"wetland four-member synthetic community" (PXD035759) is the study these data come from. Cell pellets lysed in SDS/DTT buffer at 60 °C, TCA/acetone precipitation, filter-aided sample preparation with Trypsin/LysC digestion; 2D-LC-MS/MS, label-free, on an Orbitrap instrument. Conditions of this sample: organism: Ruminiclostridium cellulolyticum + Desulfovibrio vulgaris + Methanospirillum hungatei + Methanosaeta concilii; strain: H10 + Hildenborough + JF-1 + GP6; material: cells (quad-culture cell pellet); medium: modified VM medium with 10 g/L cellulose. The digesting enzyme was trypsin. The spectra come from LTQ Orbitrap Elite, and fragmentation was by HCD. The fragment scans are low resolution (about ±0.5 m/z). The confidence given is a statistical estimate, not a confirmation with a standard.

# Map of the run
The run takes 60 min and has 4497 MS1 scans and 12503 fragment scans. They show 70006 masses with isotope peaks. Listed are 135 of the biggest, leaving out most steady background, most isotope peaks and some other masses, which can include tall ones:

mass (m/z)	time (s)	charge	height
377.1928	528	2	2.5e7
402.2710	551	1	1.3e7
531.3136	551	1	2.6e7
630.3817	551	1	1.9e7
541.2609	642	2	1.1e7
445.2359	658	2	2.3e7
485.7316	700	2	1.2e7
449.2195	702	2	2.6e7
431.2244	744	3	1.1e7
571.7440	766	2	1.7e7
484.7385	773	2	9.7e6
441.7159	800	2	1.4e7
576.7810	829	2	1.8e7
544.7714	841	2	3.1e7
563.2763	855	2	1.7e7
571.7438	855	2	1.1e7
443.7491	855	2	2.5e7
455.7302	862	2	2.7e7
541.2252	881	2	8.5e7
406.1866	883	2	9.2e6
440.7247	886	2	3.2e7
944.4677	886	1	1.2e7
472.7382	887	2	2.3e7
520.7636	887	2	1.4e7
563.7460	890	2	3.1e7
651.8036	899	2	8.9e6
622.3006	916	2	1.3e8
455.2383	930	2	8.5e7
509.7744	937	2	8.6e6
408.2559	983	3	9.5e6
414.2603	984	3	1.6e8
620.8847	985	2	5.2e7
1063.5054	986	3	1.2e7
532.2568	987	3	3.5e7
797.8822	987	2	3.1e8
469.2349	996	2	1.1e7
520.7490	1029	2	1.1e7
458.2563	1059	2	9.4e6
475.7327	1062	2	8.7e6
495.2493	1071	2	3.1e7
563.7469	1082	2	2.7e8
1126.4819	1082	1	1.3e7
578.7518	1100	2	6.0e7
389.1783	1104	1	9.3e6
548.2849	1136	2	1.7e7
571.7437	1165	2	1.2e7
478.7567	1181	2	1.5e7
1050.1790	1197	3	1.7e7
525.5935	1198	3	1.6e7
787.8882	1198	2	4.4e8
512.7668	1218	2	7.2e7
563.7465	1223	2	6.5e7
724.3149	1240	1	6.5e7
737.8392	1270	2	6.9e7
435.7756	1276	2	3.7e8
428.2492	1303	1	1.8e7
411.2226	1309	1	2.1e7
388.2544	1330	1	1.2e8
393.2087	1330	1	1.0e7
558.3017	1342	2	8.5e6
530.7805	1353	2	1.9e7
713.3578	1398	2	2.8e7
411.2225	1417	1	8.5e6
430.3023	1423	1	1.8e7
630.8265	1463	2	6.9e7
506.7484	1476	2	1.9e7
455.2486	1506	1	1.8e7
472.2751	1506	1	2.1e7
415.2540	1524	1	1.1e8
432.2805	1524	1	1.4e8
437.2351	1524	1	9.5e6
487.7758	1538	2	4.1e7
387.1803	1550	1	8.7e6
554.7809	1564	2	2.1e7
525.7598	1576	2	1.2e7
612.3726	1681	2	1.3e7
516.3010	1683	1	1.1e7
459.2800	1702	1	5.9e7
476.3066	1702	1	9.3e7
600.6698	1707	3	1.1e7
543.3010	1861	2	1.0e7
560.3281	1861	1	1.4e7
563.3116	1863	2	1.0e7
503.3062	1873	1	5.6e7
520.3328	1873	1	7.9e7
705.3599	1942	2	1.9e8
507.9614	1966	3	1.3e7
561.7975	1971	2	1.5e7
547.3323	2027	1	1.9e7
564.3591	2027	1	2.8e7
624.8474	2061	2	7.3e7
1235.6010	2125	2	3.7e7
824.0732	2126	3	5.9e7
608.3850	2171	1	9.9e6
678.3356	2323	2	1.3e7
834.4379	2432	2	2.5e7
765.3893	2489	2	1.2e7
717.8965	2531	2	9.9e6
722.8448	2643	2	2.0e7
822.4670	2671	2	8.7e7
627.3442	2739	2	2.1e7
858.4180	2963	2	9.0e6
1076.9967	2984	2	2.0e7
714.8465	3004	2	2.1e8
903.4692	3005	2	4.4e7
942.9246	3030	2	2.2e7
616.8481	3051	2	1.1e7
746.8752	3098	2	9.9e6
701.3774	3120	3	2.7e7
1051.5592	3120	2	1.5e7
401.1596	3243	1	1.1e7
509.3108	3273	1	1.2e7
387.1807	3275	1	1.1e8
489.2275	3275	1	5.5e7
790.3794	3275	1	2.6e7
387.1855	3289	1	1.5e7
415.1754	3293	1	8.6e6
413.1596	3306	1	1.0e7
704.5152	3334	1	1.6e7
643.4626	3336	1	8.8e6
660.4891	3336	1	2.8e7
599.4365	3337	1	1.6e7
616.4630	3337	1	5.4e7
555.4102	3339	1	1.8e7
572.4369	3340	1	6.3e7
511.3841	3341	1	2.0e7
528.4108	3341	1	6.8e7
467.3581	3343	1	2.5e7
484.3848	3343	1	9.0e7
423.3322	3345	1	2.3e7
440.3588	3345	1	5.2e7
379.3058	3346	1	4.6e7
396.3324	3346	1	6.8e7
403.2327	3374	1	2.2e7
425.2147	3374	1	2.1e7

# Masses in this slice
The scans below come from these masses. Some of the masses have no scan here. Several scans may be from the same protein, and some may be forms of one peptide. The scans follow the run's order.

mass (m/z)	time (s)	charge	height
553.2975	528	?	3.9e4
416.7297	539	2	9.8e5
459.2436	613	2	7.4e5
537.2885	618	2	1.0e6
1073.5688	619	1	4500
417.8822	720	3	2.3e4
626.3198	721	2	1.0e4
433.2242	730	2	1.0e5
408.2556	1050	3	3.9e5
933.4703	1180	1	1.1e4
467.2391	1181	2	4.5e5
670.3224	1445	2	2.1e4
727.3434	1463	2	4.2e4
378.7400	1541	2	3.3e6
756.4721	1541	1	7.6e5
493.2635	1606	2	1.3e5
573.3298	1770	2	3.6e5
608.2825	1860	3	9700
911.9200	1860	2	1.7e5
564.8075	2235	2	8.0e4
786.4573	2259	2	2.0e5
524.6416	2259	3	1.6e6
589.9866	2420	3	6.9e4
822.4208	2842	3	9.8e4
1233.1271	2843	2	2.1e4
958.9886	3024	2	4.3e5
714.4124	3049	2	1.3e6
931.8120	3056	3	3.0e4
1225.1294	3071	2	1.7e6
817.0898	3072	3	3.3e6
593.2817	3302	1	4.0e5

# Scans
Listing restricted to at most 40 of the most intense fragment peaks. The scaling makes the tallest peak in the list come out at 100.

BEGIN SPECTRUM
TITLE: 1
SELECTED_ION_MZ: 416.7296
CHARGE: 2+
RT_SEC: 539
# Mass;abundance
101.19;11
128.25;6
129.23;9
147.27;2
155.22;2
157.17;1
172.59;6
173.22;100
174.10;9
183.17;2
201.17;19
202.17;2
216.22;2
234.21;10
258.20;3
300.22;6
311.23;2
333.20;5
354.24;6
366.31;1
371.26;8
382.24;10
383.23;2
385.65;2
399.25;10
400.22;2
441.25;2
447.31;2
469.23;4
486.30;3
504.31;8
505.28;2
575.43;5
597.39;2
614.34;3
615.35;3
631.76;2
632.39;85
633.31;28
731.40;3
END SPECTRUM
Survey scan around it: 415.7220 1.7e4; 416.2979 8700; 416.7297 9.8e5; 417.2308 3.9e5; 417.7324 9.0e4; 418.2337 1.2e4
What it could be:
- TVGAGNVSK (almost certain)
Peak labels: 129.23 y1-H2O | 147.27 y1 | 173.22 a2 | 183.17 b2-H2O | 201.17 b2 | 234.21 y2 | 258.20 b3 | 311.23 b4-H2O | 333.20 y3 | 486.30 y5-H2O | 504.31 y5 | 505.28 y5 isotope | 575.43 y6 | 614.34 y7-H2O | 615.35 y7-NH3 | 632.39 y7 | 633.31 y7 isotope | 731.40 y8

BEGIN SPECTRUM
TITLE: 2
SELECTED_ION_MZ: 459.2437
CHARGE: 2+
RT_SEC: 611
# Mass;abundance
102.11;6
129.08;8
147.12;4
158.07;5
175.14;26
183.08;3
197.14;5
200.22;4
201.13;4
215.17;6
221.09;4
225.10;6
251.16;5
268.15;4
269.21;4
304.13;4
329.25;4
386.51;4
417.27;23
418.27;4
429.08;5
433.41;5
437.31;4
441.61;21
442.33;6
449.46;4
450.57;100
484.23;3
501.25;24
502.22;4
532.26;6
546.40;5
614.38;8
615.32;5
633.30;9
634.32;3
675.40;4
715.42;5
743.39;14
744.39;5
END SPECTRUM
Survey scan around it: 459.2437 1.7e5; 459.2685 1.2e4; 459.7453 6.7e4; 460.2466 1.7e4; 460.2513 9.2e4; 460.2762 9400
What it could be:
- QRTDIER (almost certain)
Peak labels: 158.07 y1-NH3 | 175.14 y1 | 268.15 b2-NH3 | 304.13 y2 | 417.27 y3 | 418.27 y3 isotope | 450.57 precursor-H2O²⁺ | 484.23 b4-NH3 | 501.25 b4 | 502.22 b4 isotope | 532.26 y4 | 614.38 b5 | 633.30 y5 | 634.32 y5 isotope | 715.42 a6 | 743.39 b6 | 744.39 b6 isotope

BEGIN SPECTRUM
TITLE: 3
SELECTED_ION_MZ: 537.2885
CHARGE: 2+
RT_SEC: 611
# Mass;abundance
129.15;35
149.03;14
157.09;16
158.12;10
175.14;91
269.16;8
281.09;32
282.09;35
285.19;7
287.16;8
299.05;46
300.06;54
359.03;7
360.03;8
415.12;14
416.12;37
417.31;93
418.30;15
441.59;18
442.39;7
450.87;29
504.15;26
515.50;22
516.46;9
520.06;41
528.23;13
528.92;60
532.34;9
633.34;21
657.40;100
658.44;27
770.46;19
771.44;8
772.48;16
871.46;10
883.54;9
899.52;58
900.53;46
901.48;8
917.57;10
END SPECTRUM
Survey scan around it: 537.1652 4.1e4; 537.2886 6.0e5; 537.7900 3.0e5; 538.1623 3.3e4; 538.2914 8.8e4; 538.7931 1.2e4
Against scan 2, this peptide measures about 156.09 Da heavier. Shared peaks include that scan's y1, y3, y4 and y5. Moved by the same mass: that scan's b4 to 657.40 (b6 here), b5 to 770.46 (b7 here), b6 to 899.52 (b8 here).
What it could be:
- GVQRTDIER (almost certain)
Peak labels: 129.15 a2 | 157.09 b2 | 175.14 y1 | 285.19 b3 | 287.16 y2-NH3 | 417.31 y3 | 418.30 y3 isotope | 528.23 precursor-H2O²⁺ | 532.34 y4 | 633.34 y5 | 657.40 b6 | 658.44 b6 isotope | 770.46 b7 | 772.48 y6-NH3 | 871.46 a8 | 899.52 b8 | 917.57 y7

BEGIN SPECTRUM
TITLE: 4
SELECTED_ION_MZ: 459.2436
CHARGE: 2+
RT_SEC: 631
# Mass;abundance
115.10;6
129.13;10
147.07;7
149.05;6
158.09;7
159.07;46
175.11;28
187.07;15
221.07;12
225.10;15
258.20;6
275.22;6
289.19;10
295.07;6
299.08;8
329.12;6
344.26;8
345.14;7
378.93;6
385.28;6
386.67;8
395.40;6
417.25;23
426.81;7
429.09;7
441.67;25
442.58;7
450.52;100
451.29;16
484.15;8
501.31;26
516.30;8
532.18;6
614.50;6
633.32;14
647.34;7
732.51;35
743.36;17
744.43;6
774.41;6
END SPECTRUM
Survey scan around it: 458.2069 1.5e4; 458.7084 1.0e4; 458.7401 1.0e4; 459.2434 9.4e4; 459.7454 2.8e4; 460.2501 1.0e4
Same precursor as scan 2 and at about the same time. The peaks in common include that scan's b4, b6, y1, y3, y4 and y5.
What it could be:
- QRTDIER (almost certain)
Peak labels: 158.09 y1-NH3 | 175.11 y1 | 395.40 y6²⁺ | 417.25 y3 | 450.52 precursor-H2O²⁺ | 484.15 b4-NH3 | 501.31 b4 | 532.18 y4 | 633.32 y5 | 743.36 b6 | 744.43 b6 isotope

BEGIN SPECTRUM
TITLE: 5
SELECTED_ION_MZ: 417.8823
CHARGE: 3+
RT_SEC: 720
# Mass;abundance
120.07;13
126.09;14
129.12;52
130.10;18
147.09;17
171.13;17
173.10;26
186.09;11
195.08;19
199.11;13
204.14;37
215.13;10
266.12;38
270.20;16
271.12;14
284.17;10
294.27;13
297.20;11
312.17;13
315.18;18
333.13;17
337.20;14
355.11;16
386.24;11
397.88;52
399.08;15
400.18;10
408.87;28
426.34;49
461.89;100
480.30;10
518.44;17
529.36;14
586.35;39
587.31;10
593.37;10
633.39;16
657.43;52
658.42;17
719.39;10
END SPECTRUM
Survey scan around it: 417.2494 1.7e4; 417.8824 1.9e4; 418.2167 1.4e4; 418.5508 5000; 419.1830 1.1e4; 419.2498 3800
What it could be:
- ESIAGHAGPVEGK (almost certain)
Peak labels: 129.12 y1-H2O | 147.09 y1 | 186.09 y2-H2O | 199.11 b2-H2O | 204.14 y2 | 312.17 b3-H2O | 315.18 y3-H2O | 333.13 y3 | 397.88 y8²⁺ | 426.34 y9²⁺ | 461.89 y10²⁺ | 518.44 y11²⁺ | 529.36 y5 | 586.35 y6 | 587.31 y6 isotope | 657.43 y7 | 658.42 y7 isotope

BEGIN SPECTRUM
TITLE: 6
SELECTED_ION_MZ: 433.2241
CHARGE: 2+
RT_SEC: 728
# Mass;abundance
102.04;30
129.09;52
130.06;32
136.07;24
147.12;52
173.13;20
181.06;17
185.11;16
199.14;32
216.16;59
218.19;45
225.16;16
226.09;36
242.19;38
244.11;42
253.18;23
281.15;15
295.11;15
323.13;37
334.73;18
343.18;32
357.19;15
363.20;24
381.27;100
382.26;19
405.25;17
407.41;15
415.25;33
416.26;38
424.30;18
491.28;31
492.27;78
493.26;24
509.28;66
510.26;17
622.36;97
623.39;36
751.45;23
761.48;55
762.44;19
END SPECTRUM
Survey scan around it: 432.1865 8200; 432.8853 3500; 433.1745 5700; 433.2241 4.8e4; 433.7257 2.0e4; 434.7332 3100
What it could be:
- NELQYAK (almost certain)
Peak labels: 129.09 y1-H2O | 136.07 Y immonium | 147.12 y1 | 216.16 a2 | 218.19 y2 | 226.09 b2-H2O | 244.11 b2 | 357.19 b3 | 363.20 y3-H2O | 381.27 y3 | 382.26 y3 isotope | 424.30 precursor-H2O²⁺ | 509.28 y4 | 510.26 y4 isotope | 622.36 y5 | 623.39 y5 isotope | 751.45 y6

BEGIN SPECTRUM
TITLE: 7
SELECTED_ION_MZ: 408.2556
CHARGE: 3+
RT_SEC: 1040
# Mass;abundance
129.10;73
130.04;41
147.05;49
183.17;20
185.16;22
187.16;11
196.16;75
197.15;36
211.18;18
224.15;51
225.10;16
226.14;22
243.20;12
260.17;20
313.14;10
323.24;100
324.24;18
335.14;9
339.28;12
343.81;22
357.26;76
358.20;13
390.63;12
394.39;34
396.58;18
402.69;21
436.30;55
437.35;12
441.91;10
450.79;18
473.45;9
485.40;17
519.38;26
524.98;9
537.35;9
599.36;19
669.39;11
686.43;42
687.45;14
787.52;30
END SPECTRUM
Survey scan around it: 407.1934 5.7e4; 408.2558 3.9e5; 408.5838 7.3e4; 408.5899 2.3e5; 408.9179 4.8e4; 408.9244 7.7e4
What it could be: unassigned

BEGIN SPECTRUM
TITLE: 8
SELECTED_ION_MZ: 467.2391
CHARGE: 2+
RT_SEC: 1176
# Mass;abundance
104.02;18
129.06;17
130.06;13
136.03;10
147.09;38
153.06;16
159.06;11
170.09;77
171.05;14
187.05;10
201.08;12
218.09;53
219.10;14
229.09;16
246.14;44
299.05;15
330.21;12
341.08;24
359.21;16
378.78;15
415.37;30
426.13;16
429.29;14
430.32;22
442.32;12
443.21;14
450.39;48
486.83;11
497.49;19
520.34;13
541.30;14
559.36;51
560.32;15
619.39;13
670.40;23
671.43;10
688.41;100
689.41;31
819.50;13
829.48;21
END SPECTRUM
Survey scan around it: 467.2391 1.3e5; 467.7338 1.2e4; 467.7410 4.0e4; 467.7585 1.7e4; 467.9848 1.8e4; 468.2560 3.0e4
What it could be:
- NMEEALVK (almost certain)
Peak labels: 104.02 M immonium | 129.06 y1-H2O | 147.09 y1 | 218.09 a2 | 229.09 b2-NH3 | 246.14 b2 or y2 | 359.21 y3 | 430.32 y4 | 559.36 y5 | 560.32 y5 isotope | 670.40 y6-H2O or b6-H2O | 688.41 y6 | 689.41 y6 isotope | 819.50 y7

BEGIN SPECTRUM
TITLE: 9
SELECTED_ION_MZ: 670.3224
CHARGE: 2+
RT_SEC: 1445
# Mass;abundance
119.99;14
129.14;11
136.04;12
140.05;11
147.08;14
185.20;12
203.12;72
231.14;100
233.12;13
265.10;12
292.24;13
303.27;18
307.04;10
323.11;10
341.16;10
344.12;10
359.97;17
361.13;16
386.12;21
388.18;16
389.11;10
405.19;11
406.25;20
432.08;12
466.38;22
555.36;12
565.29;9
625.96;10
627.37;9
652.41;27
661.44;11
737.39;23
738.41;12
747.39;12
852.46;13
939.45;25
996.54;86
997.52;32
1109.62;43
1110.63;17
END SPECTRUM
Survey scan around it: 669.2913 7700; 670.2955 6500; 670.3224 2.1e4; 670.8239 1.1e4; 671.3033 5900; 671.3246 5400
What it could be:
- TELGSDGN(deam)VYGVK (highly likely)
Peak labels: 129.14 y1-H2O | 136.04 Y immonium | 147.08 y1 | 203.12 a2 | 231.14 b2 | 303.27 y3 | 344.12 b3 | 466.38 y4 | 555.36 y11²⁺ | 565.29 y5 | 661.44 precursor-H2O²⁺ | 737.39 y7 | 738.41 y7 isotope | 747.39 a8 | 852.46 y8 | 939.45 y9 | 996.54 y10 | 997.52 y10 isotope | 1109.62 y11 | 1110.63 y11 isotope

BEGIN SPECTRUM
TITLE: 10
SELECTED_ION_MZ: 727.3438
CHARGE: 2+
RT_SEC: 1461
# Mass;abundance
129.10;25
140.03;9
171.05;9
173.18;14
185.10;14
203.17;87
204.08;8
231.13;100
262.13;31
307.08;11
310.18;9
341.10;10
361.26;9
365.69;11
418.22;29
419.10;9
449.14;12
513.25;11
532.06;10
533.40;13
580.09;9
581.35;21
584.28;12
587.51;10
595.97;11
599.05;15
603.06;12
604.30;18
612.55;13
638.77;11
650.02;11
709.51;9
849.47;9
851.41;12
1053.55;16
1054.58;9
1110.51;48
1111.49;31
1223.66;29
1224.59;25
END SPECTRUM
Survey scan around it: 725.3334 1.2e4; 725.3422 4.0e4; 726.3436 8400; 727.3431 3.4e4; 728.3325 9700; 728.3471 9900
Relative to scan 9, this peptide measures about 114.04 Da heavier. Shared peaks include that scan's b2. Moved by the same mass, divided by the ion's charge: scan 9's y7 to 851.41 (y8 here), y9 to 1053.55 (y10 here), y10 to 1110.51 (y11 here), y11 to 1223.66 (y12 here), y11²⁺ to 612.55 (y12²⁺ here).
What it could be:
- TELGSDGNVYGVKD (almost certain)
Peak labels: 203.17 a2 | 231.13 b2 | 262.13 y2 | 361.26 y3 | 418.22 y4 | 419.10 y4 isotope | 581.35 y5 | 612.55 y12²⁺ | 851.41 y8 | 1053.55 y10 | 1054.58 y10 isotope | 1110.51 y11 | 1111.49 y11 isotope | 1223.66 y12 | 1224.59 y12 isotope

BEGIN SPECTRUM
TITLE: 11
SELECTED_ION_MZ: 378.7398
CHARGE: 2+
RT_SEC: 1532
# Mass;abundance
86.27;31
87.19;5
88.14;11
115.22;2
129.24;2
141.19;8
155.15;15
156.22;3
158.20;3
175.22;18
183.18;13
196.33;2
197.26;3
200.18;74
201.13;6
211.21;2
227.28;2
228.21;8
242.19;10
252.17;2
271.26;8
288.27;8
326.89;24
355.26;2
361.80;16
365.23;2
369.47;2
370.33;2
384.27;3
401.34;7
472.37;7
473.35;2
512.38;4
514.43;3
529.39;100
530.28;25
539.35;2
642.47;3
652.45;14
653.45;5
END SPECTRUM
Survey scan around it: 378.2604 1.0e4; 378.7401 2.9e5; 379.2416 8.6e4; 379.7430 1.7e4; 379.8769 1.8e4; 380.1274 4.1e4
What it could be:
- NIGALLR (almost certain)
Peak labels: 86.27 L/I immonium | 158.20 y1-NH3 | 175.22 y1 | 200.18 a2 | 211.21 b2-NH3 | 228.21 b2 | 271.26 y2-NH3 | 288.27 y2 | 384.27 y3-NH3 | 401.34 y3 | 472.37 y4 | 473.35 y4 isotope | 512.38 y5-NH3 | 529.39 y5 | 530.28 y5 isotope | 642.47 y6

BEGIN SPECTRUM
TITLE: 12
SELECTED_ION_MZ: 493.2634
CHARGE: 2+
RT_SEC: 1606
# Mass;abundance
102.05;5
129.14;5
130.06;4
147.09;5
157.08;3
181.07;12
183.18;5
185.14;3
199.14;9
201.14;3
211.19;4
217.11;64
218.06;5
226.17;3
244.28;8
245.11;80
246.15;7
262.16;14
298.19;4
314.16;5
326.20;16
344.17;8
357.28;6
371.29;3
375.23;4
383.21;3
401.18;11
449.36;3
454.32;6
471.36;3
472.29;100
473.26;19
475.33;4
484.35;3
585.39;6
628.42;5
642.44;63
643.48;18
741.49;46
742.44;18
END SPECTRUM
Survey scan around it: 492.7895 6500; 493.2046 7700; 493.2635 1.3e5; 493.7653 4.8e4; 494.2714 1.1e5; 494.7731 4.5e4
What it could be:
- DQ(deam)VGIPLDK (almost certain)
Peak labels: 129.14 y1-H2O | 147.09 y1 | 217.11 a2 | 245.11 b2 | 262.16 y2 | 326.20 b3-H2O | 344.17 b3 | 357.28 y3-H2O | 371.29 y7²⁺ | 375.23 y3 | 383.21 b4-H2O | 401.18 b4 | 454.32 y4-H2O | 472.29 y4 | 473.26 y4 isotope | 484.35 precursor-H2O²⁺ | 585.39 y5 | 642.44 y6 | 643.48 y6 isotope | 741.49 y7 | 742.44 y7 isotope

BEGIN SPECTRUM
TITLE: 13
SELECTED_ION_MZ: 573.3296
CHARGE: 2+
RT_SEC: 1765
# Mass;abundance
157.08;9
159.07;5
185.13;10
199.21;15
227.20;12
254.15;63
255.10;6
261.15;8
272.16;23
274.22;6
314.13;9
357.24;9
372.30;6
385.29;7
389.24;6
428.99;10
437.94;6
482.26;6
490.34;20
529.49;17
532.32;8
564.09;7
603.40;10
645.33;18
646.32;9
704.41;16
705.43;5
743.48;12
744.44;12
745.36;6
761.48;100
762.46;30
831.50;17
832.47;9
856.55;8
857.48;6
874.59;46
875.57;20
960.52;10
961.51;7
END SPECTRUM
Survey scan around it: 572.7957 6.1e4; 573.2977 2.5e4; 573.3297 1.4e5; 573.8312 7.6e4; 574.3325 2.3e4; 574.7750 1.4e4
What it could be:
- ASIIGTITQNK (almost certain)
Peak labels: 159.07 b2 | 254.15 b3-H2O | 261.15 y2 | 272.16 b3 | 357.24 a4 | 385.29 b4 | 389.24 y3 | 428.99 y8-H2O²⁺ | 437.94 y8²⁺ | 490.34 y4 | 603.40 y5 | 704.41 y6 | 705.43 y6 isotope | 743.48 y7-H2O | 761.48 y7 | 762.46 y7 isotope | 856.55 y8-H2O | 874.59 y8 | 875.57 y8 isotope

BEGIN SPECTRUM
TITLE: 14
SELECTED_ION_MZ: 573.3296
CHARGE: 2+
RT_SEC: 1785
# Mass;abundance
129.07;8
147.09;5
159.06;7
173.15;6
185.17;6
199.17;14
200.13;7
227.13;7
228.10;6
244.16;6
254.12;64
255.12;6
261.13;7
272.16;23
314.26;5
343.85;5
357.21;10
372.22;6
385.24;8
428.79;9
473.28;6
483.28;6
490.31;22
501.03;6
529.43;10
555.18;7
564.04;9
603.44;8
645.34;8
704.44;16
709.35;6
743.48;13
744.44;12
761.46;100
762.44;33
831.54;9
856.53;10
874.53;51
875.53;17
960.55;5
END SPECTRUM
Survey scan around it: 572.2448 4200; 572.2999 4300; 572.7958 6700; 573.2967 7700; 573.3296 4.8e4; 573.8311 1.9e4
Same precursor as scan 13 and at about the same time. The peaks in common include that scan's b3, b4, y2, y4, y5, y6, y7 and y8.
What it could be:
- ASIIGTITQNK (almost certain)
Peak labels: 129.07 y1-H2O | 147.09 y1 | 159.06 b2 | 254.12 b3-H2O | 261.13 y2 | 272.16 b3 | 343.85 y6-H2O²⁺ | 357.21 a4 | 385.24 b4 | 428.79 y8-H2O²⁺ | 473.28 y4-NH3 | 490.31 y4 | 603.44 y5 | 704.44 y6 | 743.48 y7-H2O | 761.46 y7 | 762.44 y7 isotope | 856.53 y8-H2O | 874.53 y8 | 875.53 y8 isotope

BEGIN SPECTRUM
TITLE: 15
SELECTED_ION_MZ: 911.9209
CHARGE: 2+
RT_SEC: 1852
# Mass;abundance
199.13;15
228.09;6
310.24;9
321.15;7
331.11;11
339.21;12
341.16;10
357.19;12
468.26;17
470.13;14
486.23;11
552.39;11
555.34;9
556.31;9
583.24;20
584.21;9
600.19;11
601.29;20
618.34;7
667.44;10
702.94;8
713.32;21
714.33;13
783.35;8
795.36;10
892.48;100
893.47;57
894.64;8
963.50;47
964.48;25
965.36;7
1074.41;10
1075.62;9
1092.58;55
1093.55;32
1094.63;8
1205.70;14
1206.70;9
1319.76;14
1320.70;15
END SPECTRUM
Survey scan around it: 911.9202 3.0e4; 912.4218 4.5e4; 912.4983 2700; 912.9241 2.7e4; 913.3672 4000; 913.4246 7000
What it could be:
- EGTSENIEAPGADELYK (almost certain)
Peak labels: 310.24 y2 | 357.19 b4-H2O | 486.23 b5-H2O | 552.39 y4 | 600.19 b6-H2O | 601.29 b6-NH3 | 618.34 b6 | 667.44 y5 | 713.32 b7-H2O | 795.36 y7 | 892.48 y8 | 893.47 y8 isotope | 963.50 y9 | 964.48 y9 isotope | 1092.58 y10 | 1093.55 y10 isotope | 1205.70 y11 | 1206.70 y11 isotope | 1319.76 y12

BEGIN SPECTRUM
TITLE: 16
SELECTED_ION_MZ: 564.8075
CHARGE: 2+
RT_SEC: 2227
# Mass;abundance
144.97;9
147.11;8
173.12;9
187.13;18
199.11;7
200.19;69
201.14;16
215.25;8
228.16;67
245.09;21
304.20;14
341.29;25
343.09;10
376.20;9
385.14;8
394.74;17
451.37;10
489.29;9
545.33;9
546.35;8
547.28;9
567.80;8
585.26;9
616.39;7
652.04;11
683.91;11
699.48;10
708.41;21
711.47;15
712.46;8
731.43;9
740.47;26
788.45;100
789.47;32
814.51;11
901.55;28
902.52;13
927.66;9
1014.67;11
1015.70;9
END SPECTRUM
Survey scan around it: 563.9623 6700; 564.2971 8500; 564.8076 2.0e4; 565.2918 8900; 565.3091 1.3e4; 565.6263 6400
What it could be:
- NIIPAMLGDGK (almost certain)
Peak labels: 147.11 y1 | 187.13 y2-NH3 | 200.19 a2 | 228.16 b2 | 341.29 b3 | 376.20 y4 | 394.74 y8²⁺ | 451.37 y9²⁺ | 489.29 y5 | 788.45 y8 | 789.47 y8 isotope | 901.55 y9 | 902.52 y9 isotope | 1014.67 y10 | 1015.70 y10 isotope

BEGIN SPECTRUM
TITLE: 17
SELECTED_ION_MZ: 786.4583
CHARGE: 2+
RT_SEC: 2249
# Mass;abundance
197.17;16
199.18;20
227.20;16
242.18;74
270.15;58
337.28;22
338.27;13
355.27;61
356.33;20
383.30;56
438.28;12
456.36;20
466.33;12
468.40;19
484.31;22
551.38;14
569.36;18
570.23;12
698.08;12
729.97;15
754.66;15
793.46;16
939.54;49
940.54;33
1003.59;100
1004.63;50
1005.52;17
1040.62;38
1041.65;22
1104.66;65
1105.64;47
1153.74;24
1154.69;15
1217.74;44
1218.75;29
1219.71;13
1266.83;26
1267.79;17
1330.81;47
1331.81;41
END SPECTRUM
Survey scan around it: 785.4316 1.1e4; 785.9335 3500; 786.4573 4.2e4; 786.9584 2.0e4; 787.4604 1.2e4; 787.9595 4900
What it could be:
- IKLITPIAM(ox)EEGLK (highly likely)
Peak labels: 242.18 b2 | 337.28 b3-H2O | 355.27 b3 | 356.33 b3 isotope | 468.40 b4 | 551.38 b5-H2O | 569.36 b5 | 729.97 y13²⁺ | 793.46 y7 | 1003.59 y9 | 1004.63 y9 isotope | 1104.66 y10 | 1105.64 y10 isotope | 1217.74 y11 | 1218.75 y11 isotope | 1330.81 y12 | 1331.81 y12 isotope

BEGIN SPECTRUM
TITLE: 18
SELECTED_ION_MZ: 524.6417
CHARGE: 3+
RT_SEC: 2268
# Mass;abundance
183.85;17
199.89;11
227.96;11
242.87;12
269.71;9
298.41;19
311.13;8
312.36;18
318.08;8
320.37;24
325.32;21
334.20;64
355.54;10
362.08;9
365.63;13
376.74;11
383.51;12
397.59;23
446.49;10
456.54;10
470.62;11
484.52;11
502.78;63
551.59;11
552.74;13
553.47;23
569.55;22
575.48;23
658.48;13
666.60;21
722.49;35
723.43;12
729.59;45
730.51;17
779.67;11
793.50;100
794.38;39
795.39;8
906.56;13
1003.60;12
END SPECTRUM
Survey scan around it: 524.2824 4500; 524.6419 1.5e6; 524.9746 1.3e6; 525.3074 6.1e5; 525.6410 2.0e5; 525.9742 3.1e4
The same neutral mass as scan 17, in a different charge state and at about the same time. The peaks in common include scan 17's b3, b5, y7, y9 and y13²⁺.
What it could be:
- IKLITPIAM(ox)EEGLK (almost certain)
Peak labels: 334.20 b6²⁺ | 355.54 b3 | 362.08 y6²⁺ | 397.59 y7²⁺ | 446.49 y4 | 551.59 b5-H2O | 569.55 b5 | 575.48 y5 | 666.60 b6 | 722.49 y6 | 723.43 y6 isotope | 729.59 y13²⁺ | 779.67 b7 | 793.50 y7 | 794.38 y7 isotope | 906.56 y8 | 1003.60 y9

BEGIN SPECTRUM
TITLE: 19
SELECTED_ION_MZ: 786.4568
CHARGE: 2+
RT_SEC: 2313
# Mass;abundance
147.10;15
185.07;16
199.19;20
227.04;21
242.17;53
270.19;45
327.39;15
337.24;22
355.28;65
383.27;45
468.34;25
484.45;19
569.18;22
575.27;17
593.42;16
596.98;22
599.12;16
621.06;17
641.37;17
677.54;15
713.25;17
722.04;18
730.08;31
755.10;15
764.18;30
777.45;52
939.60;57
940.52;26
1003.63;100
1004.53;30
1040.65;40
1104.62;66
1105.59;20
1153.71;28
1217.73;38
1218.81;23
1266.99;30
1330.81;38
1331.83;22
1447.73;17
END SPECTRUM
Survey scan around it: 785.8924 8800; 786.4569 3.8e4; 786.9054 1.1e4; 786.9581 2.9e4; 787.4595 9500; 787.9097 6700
Same precursor as scan 17. Shared peaks include that scan's b3, b4, b5, y9, y10, y11, y12 and y13²⁺.
What it could be:
- IKLITPIAM(ox)EEGLK (almost certain)
Peak labels: 147.10 y1 | 242.17 b2 | 327.39 a3 | 337.24 b3-H2O | 355.28 b3 | 468.34 b4 | 569.18 b5 | 575.27 y5 | 730.08 y13²⁺ | 777.45 precursor-H2O²⁺ | 1003.63 y9 | 1004.53 y9 isotope | 1104.62 y10 | 1105.59 y10 isotope | 1217.73 y11 | 1218.81 y11 isotope | 1330.81 y12 | 1331.83 y12 isotope

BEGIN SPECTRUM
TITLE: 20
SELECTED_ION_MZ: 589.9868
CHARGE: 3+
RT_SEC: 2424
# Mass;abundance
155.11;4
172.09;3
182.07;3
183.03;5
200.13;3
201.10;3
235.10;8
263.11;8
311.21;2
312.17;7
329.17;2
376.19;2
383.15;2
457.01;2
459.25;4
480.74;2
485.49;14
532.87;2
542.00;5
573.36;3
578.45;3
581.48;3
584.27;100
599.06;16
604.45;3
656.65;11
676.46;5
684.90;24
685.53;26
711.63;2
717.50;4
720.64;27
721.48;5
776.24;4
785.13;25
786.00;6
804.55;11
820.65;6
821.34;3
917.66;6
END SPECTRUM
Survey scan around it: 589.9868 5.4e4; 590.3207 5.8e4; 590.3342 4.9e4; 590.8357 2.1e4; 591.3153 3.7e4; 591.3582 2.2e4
What it could be:
- QAEAGDNIGALLRGVQR (almost certain)
Peak labels: 172.09 a2 | 182.07 b2-H2O | 183.03 b2-NH3 | 200.13 b2 | 312.17 b3-NH3 | 329.17 b3 | 459.25 y4 | 485.49 y9²⁺ | 542.00 y10²⁺ | 584.27 precursor-H2O³⁺ | 599.06 y11²⁺ | 656.65 y12²⁺ | 684.90 y13²⁺ | 720.64 y14²⁺ | 785.13 y15²⁺ | 820.65 y16²⁺

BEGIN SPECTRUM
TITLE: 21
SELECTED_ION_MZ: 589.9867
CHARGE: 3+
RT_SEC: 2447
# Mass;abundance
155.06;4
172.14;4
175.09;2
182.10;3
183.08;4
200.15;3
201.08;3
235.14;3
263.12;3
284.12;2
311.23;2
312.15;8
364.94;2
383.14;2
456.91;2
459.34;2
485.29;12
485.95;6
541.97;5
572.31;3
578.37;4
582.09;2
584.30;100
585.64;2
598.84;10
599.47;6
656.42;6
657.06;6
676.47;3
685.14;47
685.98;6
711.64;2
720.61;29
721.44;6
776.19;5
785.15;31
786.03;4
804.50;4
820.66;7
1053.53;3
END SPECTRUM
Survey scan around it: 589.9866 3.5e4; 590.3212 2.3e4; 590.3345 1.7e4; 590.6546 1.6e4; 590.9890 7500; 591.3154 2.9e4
The same precursor as scan 20 and at about the same time. Recurring here: that scan's y9²⁺, y10²⁺, y11²⁺, y12²⁺, y13²⁺, y14²⁺, y15²⁺ and y16²⁺.
What it could be:
- QAEAGDNIGALLRGVQR (almost certain)
Peak labels: 172.14 a2 | 175.09 y1 | 182.10 b2-H2O | 183.08 b2-NH3 | 200.15 b2 | 311.23 b3-H2O | 312.15 b3-NH3 | 383.14 b4-NH3 | 459.34 y4 | 485.29 y9²⁺ | 541.97 y10²⁺ | 572.31 b6 | 584.30 precursor-H2O³⁺ | 598.84 y11²⁺ | 656.42 y12²⁺ | 685.14 y13²⁺ | 720.61 y14²⁺ | 785.15 y15²⁺ | 820.66 y16²⁺

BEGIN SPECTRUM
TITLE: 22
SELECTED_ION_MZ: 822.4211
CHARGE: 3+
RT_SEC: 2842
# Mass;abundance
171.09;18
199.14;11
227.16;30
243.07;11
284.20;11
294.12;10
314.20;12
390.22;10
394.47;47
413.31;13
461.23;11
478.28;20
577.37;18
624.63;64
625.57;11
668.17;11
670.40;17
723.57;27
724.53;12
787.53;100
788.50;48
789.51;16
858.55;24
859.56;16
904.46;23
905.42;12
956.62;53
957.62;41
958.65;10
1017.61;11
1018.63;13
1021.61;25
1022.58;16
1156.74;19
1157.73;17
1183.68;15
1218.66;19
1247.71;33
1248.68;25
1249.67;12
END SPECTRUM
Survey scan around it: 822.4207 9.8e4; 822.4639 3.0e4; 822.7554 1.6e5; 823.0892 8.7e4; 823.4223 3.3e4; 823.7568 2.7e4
What it could be:
- VALESTSTDINSPEYAPIVALM(ox)K (almost certain)
Peak labels: 171.09 b2 | 284.20 b3 | 294.12 y2 | 390.22 y3-NH3 | 394.47 y7²⁺ | 413.31 b4 | 461.23 y4-NH3 | 478.28 y4 | 577.37 y5 | 624.63 y11²⁺ | 668.17 y12²⁺ | 670.40 b7-H2O | 787.53 y7 | 788.50 y7 isotope | 858.55 y8 | 859.56 y8 isotope | 904.46 b9 | 905.42 b9 isotope | 1017.61 b10 | 1021.61 y9 | 1022.58 y9 isotope | 1183.68 y22²⁺ | 1218.66 b12 | 1247.71 y11 | 1248.68 y11 isotope

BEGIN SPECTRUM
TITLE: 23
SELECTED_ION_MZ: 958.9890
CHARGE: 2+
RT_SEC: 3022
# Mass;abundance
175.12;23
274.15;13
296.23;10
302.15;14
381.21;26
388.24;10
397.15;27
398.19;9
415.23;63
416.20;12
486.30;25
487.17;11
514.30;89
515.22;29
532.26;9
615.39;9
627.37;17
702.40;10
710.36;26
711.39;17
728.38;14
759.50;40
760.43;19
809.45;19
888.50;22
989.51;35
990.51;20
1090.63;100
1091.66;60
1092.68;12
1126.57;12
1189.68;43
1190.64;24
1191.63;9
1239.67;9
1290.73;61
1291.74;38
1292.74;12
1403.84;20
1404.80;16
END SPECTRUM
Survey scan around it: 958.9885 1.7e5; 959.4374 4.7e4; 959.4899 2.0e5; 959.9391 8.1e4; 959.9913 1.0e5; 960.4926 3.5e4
What it could be: no reliable match

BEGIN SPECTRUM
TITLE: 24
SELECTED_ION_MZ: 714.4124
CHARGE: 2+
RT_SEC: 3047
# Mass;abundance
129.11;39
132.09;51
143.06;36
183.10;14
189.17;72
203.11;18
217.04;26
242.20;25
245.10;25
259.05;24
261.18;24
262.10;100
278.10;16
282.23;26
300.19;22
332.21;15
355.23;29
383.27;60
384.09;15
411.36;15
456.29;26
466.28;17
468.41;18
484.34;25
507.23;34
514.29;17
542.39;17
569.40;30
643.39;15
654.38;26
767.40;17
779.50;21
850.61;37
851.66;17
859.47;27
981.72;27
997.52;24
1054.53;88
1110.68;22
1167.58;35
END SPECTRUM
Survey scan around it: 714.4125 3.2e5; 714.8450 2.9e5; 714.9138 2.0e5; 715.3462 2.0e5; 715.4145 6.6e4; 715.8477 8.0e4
Against scan 19, this peptide measures about 144.09 Da lighter. The peaks in common include that scan's b2, b3, b4 and b5. Moved by the same mass: that scan's y9 to 859.47 (y8 here).
What it could be:
- IKLITPIAMEEGL (almost certain)
Peak labels: 132.09 y1 | 189.17 y2 | 242.20 b2 | 300.19 y3-H2O | 355.23 b3 | 468.41 b4 | 569.40 b5 | 779.50 b7 | 850.61 b8 | 851.66 b8 isotope | 859.47 y8 | 981.72 b9 | 1110.68 b10

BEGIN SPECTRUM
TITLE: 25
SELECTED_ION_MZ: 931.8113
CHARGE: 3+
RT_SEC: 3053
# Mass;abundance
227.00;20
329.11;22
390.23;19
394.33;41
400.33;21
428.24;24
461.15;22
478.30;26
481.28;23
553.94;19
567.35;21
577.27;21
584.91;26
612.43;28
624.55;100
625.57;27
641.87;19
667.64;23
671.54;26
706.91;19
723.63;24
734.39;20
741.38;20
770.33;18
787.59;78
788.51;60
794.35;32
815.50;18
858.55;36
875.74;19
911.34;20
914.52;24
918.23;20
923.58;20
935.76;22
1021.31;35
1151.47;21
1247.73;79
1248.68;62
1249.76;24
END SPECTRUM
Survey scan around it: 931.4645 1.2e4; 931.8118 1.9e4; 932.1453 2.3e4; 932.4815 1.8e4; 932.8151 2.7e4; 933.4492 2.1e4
Compared with scan 22, this peptide measures about 328.17 Da heavier. Recurring here: scan 22's y4, y5, y7, y7²⁺, y8, y11 and y11²⁺. Shifted by that mass: scan 22's b3 to 612.43 (b7 here), b4 to 741.38 (b8 here).
What it could be:
- GSALVALESTSTDINSPEYAPIVALM(ox)K (highly likely)
Peak labels: 329.11 b4 | 390.23 y3-NH3 | 394.33 y7²⁺ | 400.33 a5 | 428.24 b5 | 478.30 y4 | 481.28 b6-H2O | 577.27 y5 | 612.43 b7 | 624.55 y11²⁺ | 741.38 b8 | 787.59 y7 | 858.55 y8 | 1247.73 y11 | 1248.68 y11 isotope

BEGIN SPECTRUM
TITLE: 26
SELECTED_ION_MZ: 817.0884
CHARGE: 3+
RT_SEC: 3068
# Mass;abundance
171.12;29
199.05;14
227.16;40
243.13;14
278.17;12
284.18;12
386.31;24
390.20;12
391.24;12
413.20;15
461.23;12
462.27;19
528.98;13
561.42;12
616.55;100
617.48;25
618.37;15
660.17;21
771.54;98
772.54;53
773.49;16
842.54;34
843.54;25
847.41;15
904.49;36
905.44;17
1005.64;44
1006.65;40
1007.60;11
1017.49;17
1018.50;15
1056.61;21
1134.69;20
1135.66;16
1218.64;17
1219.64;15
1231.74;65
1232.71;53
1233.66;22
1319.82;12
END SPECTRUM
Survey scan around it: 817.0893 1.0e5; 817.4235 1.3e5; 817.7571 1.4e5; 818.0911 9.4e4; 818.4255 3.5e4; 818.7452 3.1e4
Compared with scan 22, this peptide measures about 16.00 Da lighter. The peaks in common include that scan's b2, b3, b4, b9, b10 and b12. Shifted by that mass, divided by the ion's charge: scan 22's y2 to 278.17, y4 to 462.27, y5 to 561.42, y7 to 771.54, y7²⁺ to 386.31.
What it could be:
- VALESTSTDINSPEYAPIVALMK (almost certain)
Peak labels: 171.12 b2 | 278.17 y2 | 284.18 b3 | 386.31 y7²⁺ | 391.24 y3 | 413.20 b4 | 462.27 y4 | 561.42 y5 | 616.55 y11²⁺ | 660.17 y12²⁺ | 771.54 y7 | 772.54 y7 isotope | 842.54 y8 | 904.49 b9 | 905.44 b9 isotope | 1005.64 y9 | 1017.49 b10 | 1134.69 y10 | 1135.66 y10 isotope | 1218.64 b12 | 1219.64 b12 isotope | 1231.74 y11 | 1232.71 y11 isotope

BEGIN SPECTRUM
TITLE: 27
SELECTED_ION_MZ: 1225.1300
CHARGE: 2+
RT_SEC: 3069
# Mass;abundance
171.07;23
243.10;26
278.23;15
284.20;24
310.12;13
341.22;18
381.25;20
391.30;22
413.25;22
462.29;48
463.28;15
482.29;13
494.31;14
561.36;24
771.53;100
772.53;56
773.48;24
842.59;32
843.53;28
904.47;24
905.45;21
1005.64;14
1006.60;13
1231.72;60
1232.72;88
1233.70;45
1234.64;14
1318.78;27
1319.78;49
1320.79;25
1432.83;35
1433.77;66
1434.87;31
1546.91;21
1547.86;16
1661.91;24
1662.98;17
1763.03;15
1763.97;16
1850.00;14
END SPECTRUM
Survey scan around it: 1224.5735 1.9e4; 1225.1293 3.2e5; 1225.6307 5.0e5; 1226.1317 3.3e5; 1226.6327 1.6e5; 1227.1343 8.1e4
Same neutral mass as scan 26, at another charge and at about the same time. Recurring here: scan 26's y2, y3, y4, y5, y7, y8, y9 and y11.
What it could be:
- VALESTSTDINSPEYAPIVALMK (almost certain)
Peak labels: 171.07 b2 | 278.23 y2 | 284.20 b3 | 391.30 y3 | 413.25 b4 | 462.29 y4 | 463.28 y4 isotope | 482.29 b5-H2O | 561.36 y5 | 771.53 y7 | 772.53 y7 isotope | 842.59 y8 | 904.47 b9 | 1005.64 y9 | 1231.72 y11 | 1318.78 y12 | 1432.83 y13 | 1661.91 b16-NH3 | 1662.98 b16-NH3 isotope

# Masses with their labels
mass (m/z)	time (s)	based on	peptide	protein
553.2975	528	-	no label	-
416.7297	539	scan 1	TVGAGNVSK	tuf
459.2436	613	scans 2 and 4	QRTDIER	tuf
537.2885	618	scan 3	GVQRTDIER	tuf
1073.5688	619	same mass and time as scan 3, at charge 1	GVQRTDIER	tuf
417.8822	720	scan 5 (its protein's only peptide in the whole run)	ESIAGHAGPVEGK	fusA (rests on one peptide)
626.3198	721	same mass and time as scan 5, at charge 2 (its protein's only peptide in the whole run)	ESIAGHAGPVEGK	fusA (rests on one peptide)
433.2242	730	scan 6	NELQYAK	AIR synthase related protein domain protein (B8I2N9)
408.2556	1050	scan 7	no label	-
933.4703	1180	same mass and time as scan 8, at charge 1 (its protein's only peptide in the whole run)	NMEEALVK	NADH ubiquinone oxidoreductase 20 kDa subunit (B8I2P4) (rests on one peptide)
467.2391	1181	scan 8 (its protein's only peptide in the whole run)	NMEEALVK	NADH ubiquinone oxidoreductase 20 kDa subunit (B8I2P4) (rests on one peptide)
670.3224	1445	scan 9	TELGSDGN(deam)VYGVK	mcrG
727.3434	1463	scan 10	TELGSDGNVYGVKD	mcrG
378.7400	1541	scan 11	NIGALLR	tuf
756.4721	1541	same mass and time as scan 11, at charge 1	NIGALLR	tuf
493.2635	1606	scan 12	DQ(deam)VGIPLDK	mcrG
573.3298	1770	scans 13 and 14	ASIIGTITQNK	AIR synthase related protein domain protein (B8I2N9)
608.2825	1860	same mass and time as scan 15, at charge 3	EGTSENIEAPGADELYK	AIR synthase related protein domain protein (B8I2N9)
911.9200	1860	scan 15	EGTSENIEAPGADELYK	AIR synthase related protein domain protein (B8I2N9)
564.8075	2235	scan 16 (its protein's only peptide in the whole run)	NIIPAMLGDGK	glgC (rests on one peptide)
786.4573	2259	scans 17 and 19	IKLITPIAM(ox)EEGLK	tuf
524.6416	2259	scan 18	IKLITPIAM(ox)EEGLK	tuf
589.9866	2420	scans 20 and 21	QAEAGDNIGALLRGVQR	tuf
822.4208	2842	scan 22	VALESTSTDINSPEYAPIVALM(ox)K	tuf
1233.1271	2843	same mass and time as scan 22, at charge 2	VALESTSTDINSPEYAPIVALM(ox)K	tuf
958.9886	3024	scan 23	no label	-
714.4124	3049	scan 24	IKLITPIAMEEGL	tuf
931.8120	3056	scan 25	GSALVALESTSTDINSPEYAPIVALM(ox)K	tuf
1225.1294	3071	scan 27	VALESTSTDINSPEYAPIVALMK	tuf
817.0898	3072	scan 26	VALESTSTDINSPEYAPIVALMK	tuf
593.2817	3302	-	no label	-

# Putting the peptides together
- Scans 1, 2, 3, 4, 11, 17, 18, 19, 20, 21, 22, 24, 25, 26 and 27: 9 peptides of Elongation factor Tu (tuf, B8I5N8). These scans cover residues 173-199, 274-295, 367-380 and 389-397 of its 400 residues.
- Scans 6, 13, 14 and 15: 3 peptides of AIR synthase related protein domain protein (Ccel_1681, B8I2N9). These scans cover residues 185-191, 291-301 and 311-327 of its 330 residues.
- Scans 9, 10 and 12: 3 peptides of coenzyme-B sulfoethylthiotransferase (mcrG, F4BXY2, Methanothrix soehngenii). These scans cover residues 176-197 of its 255 residues.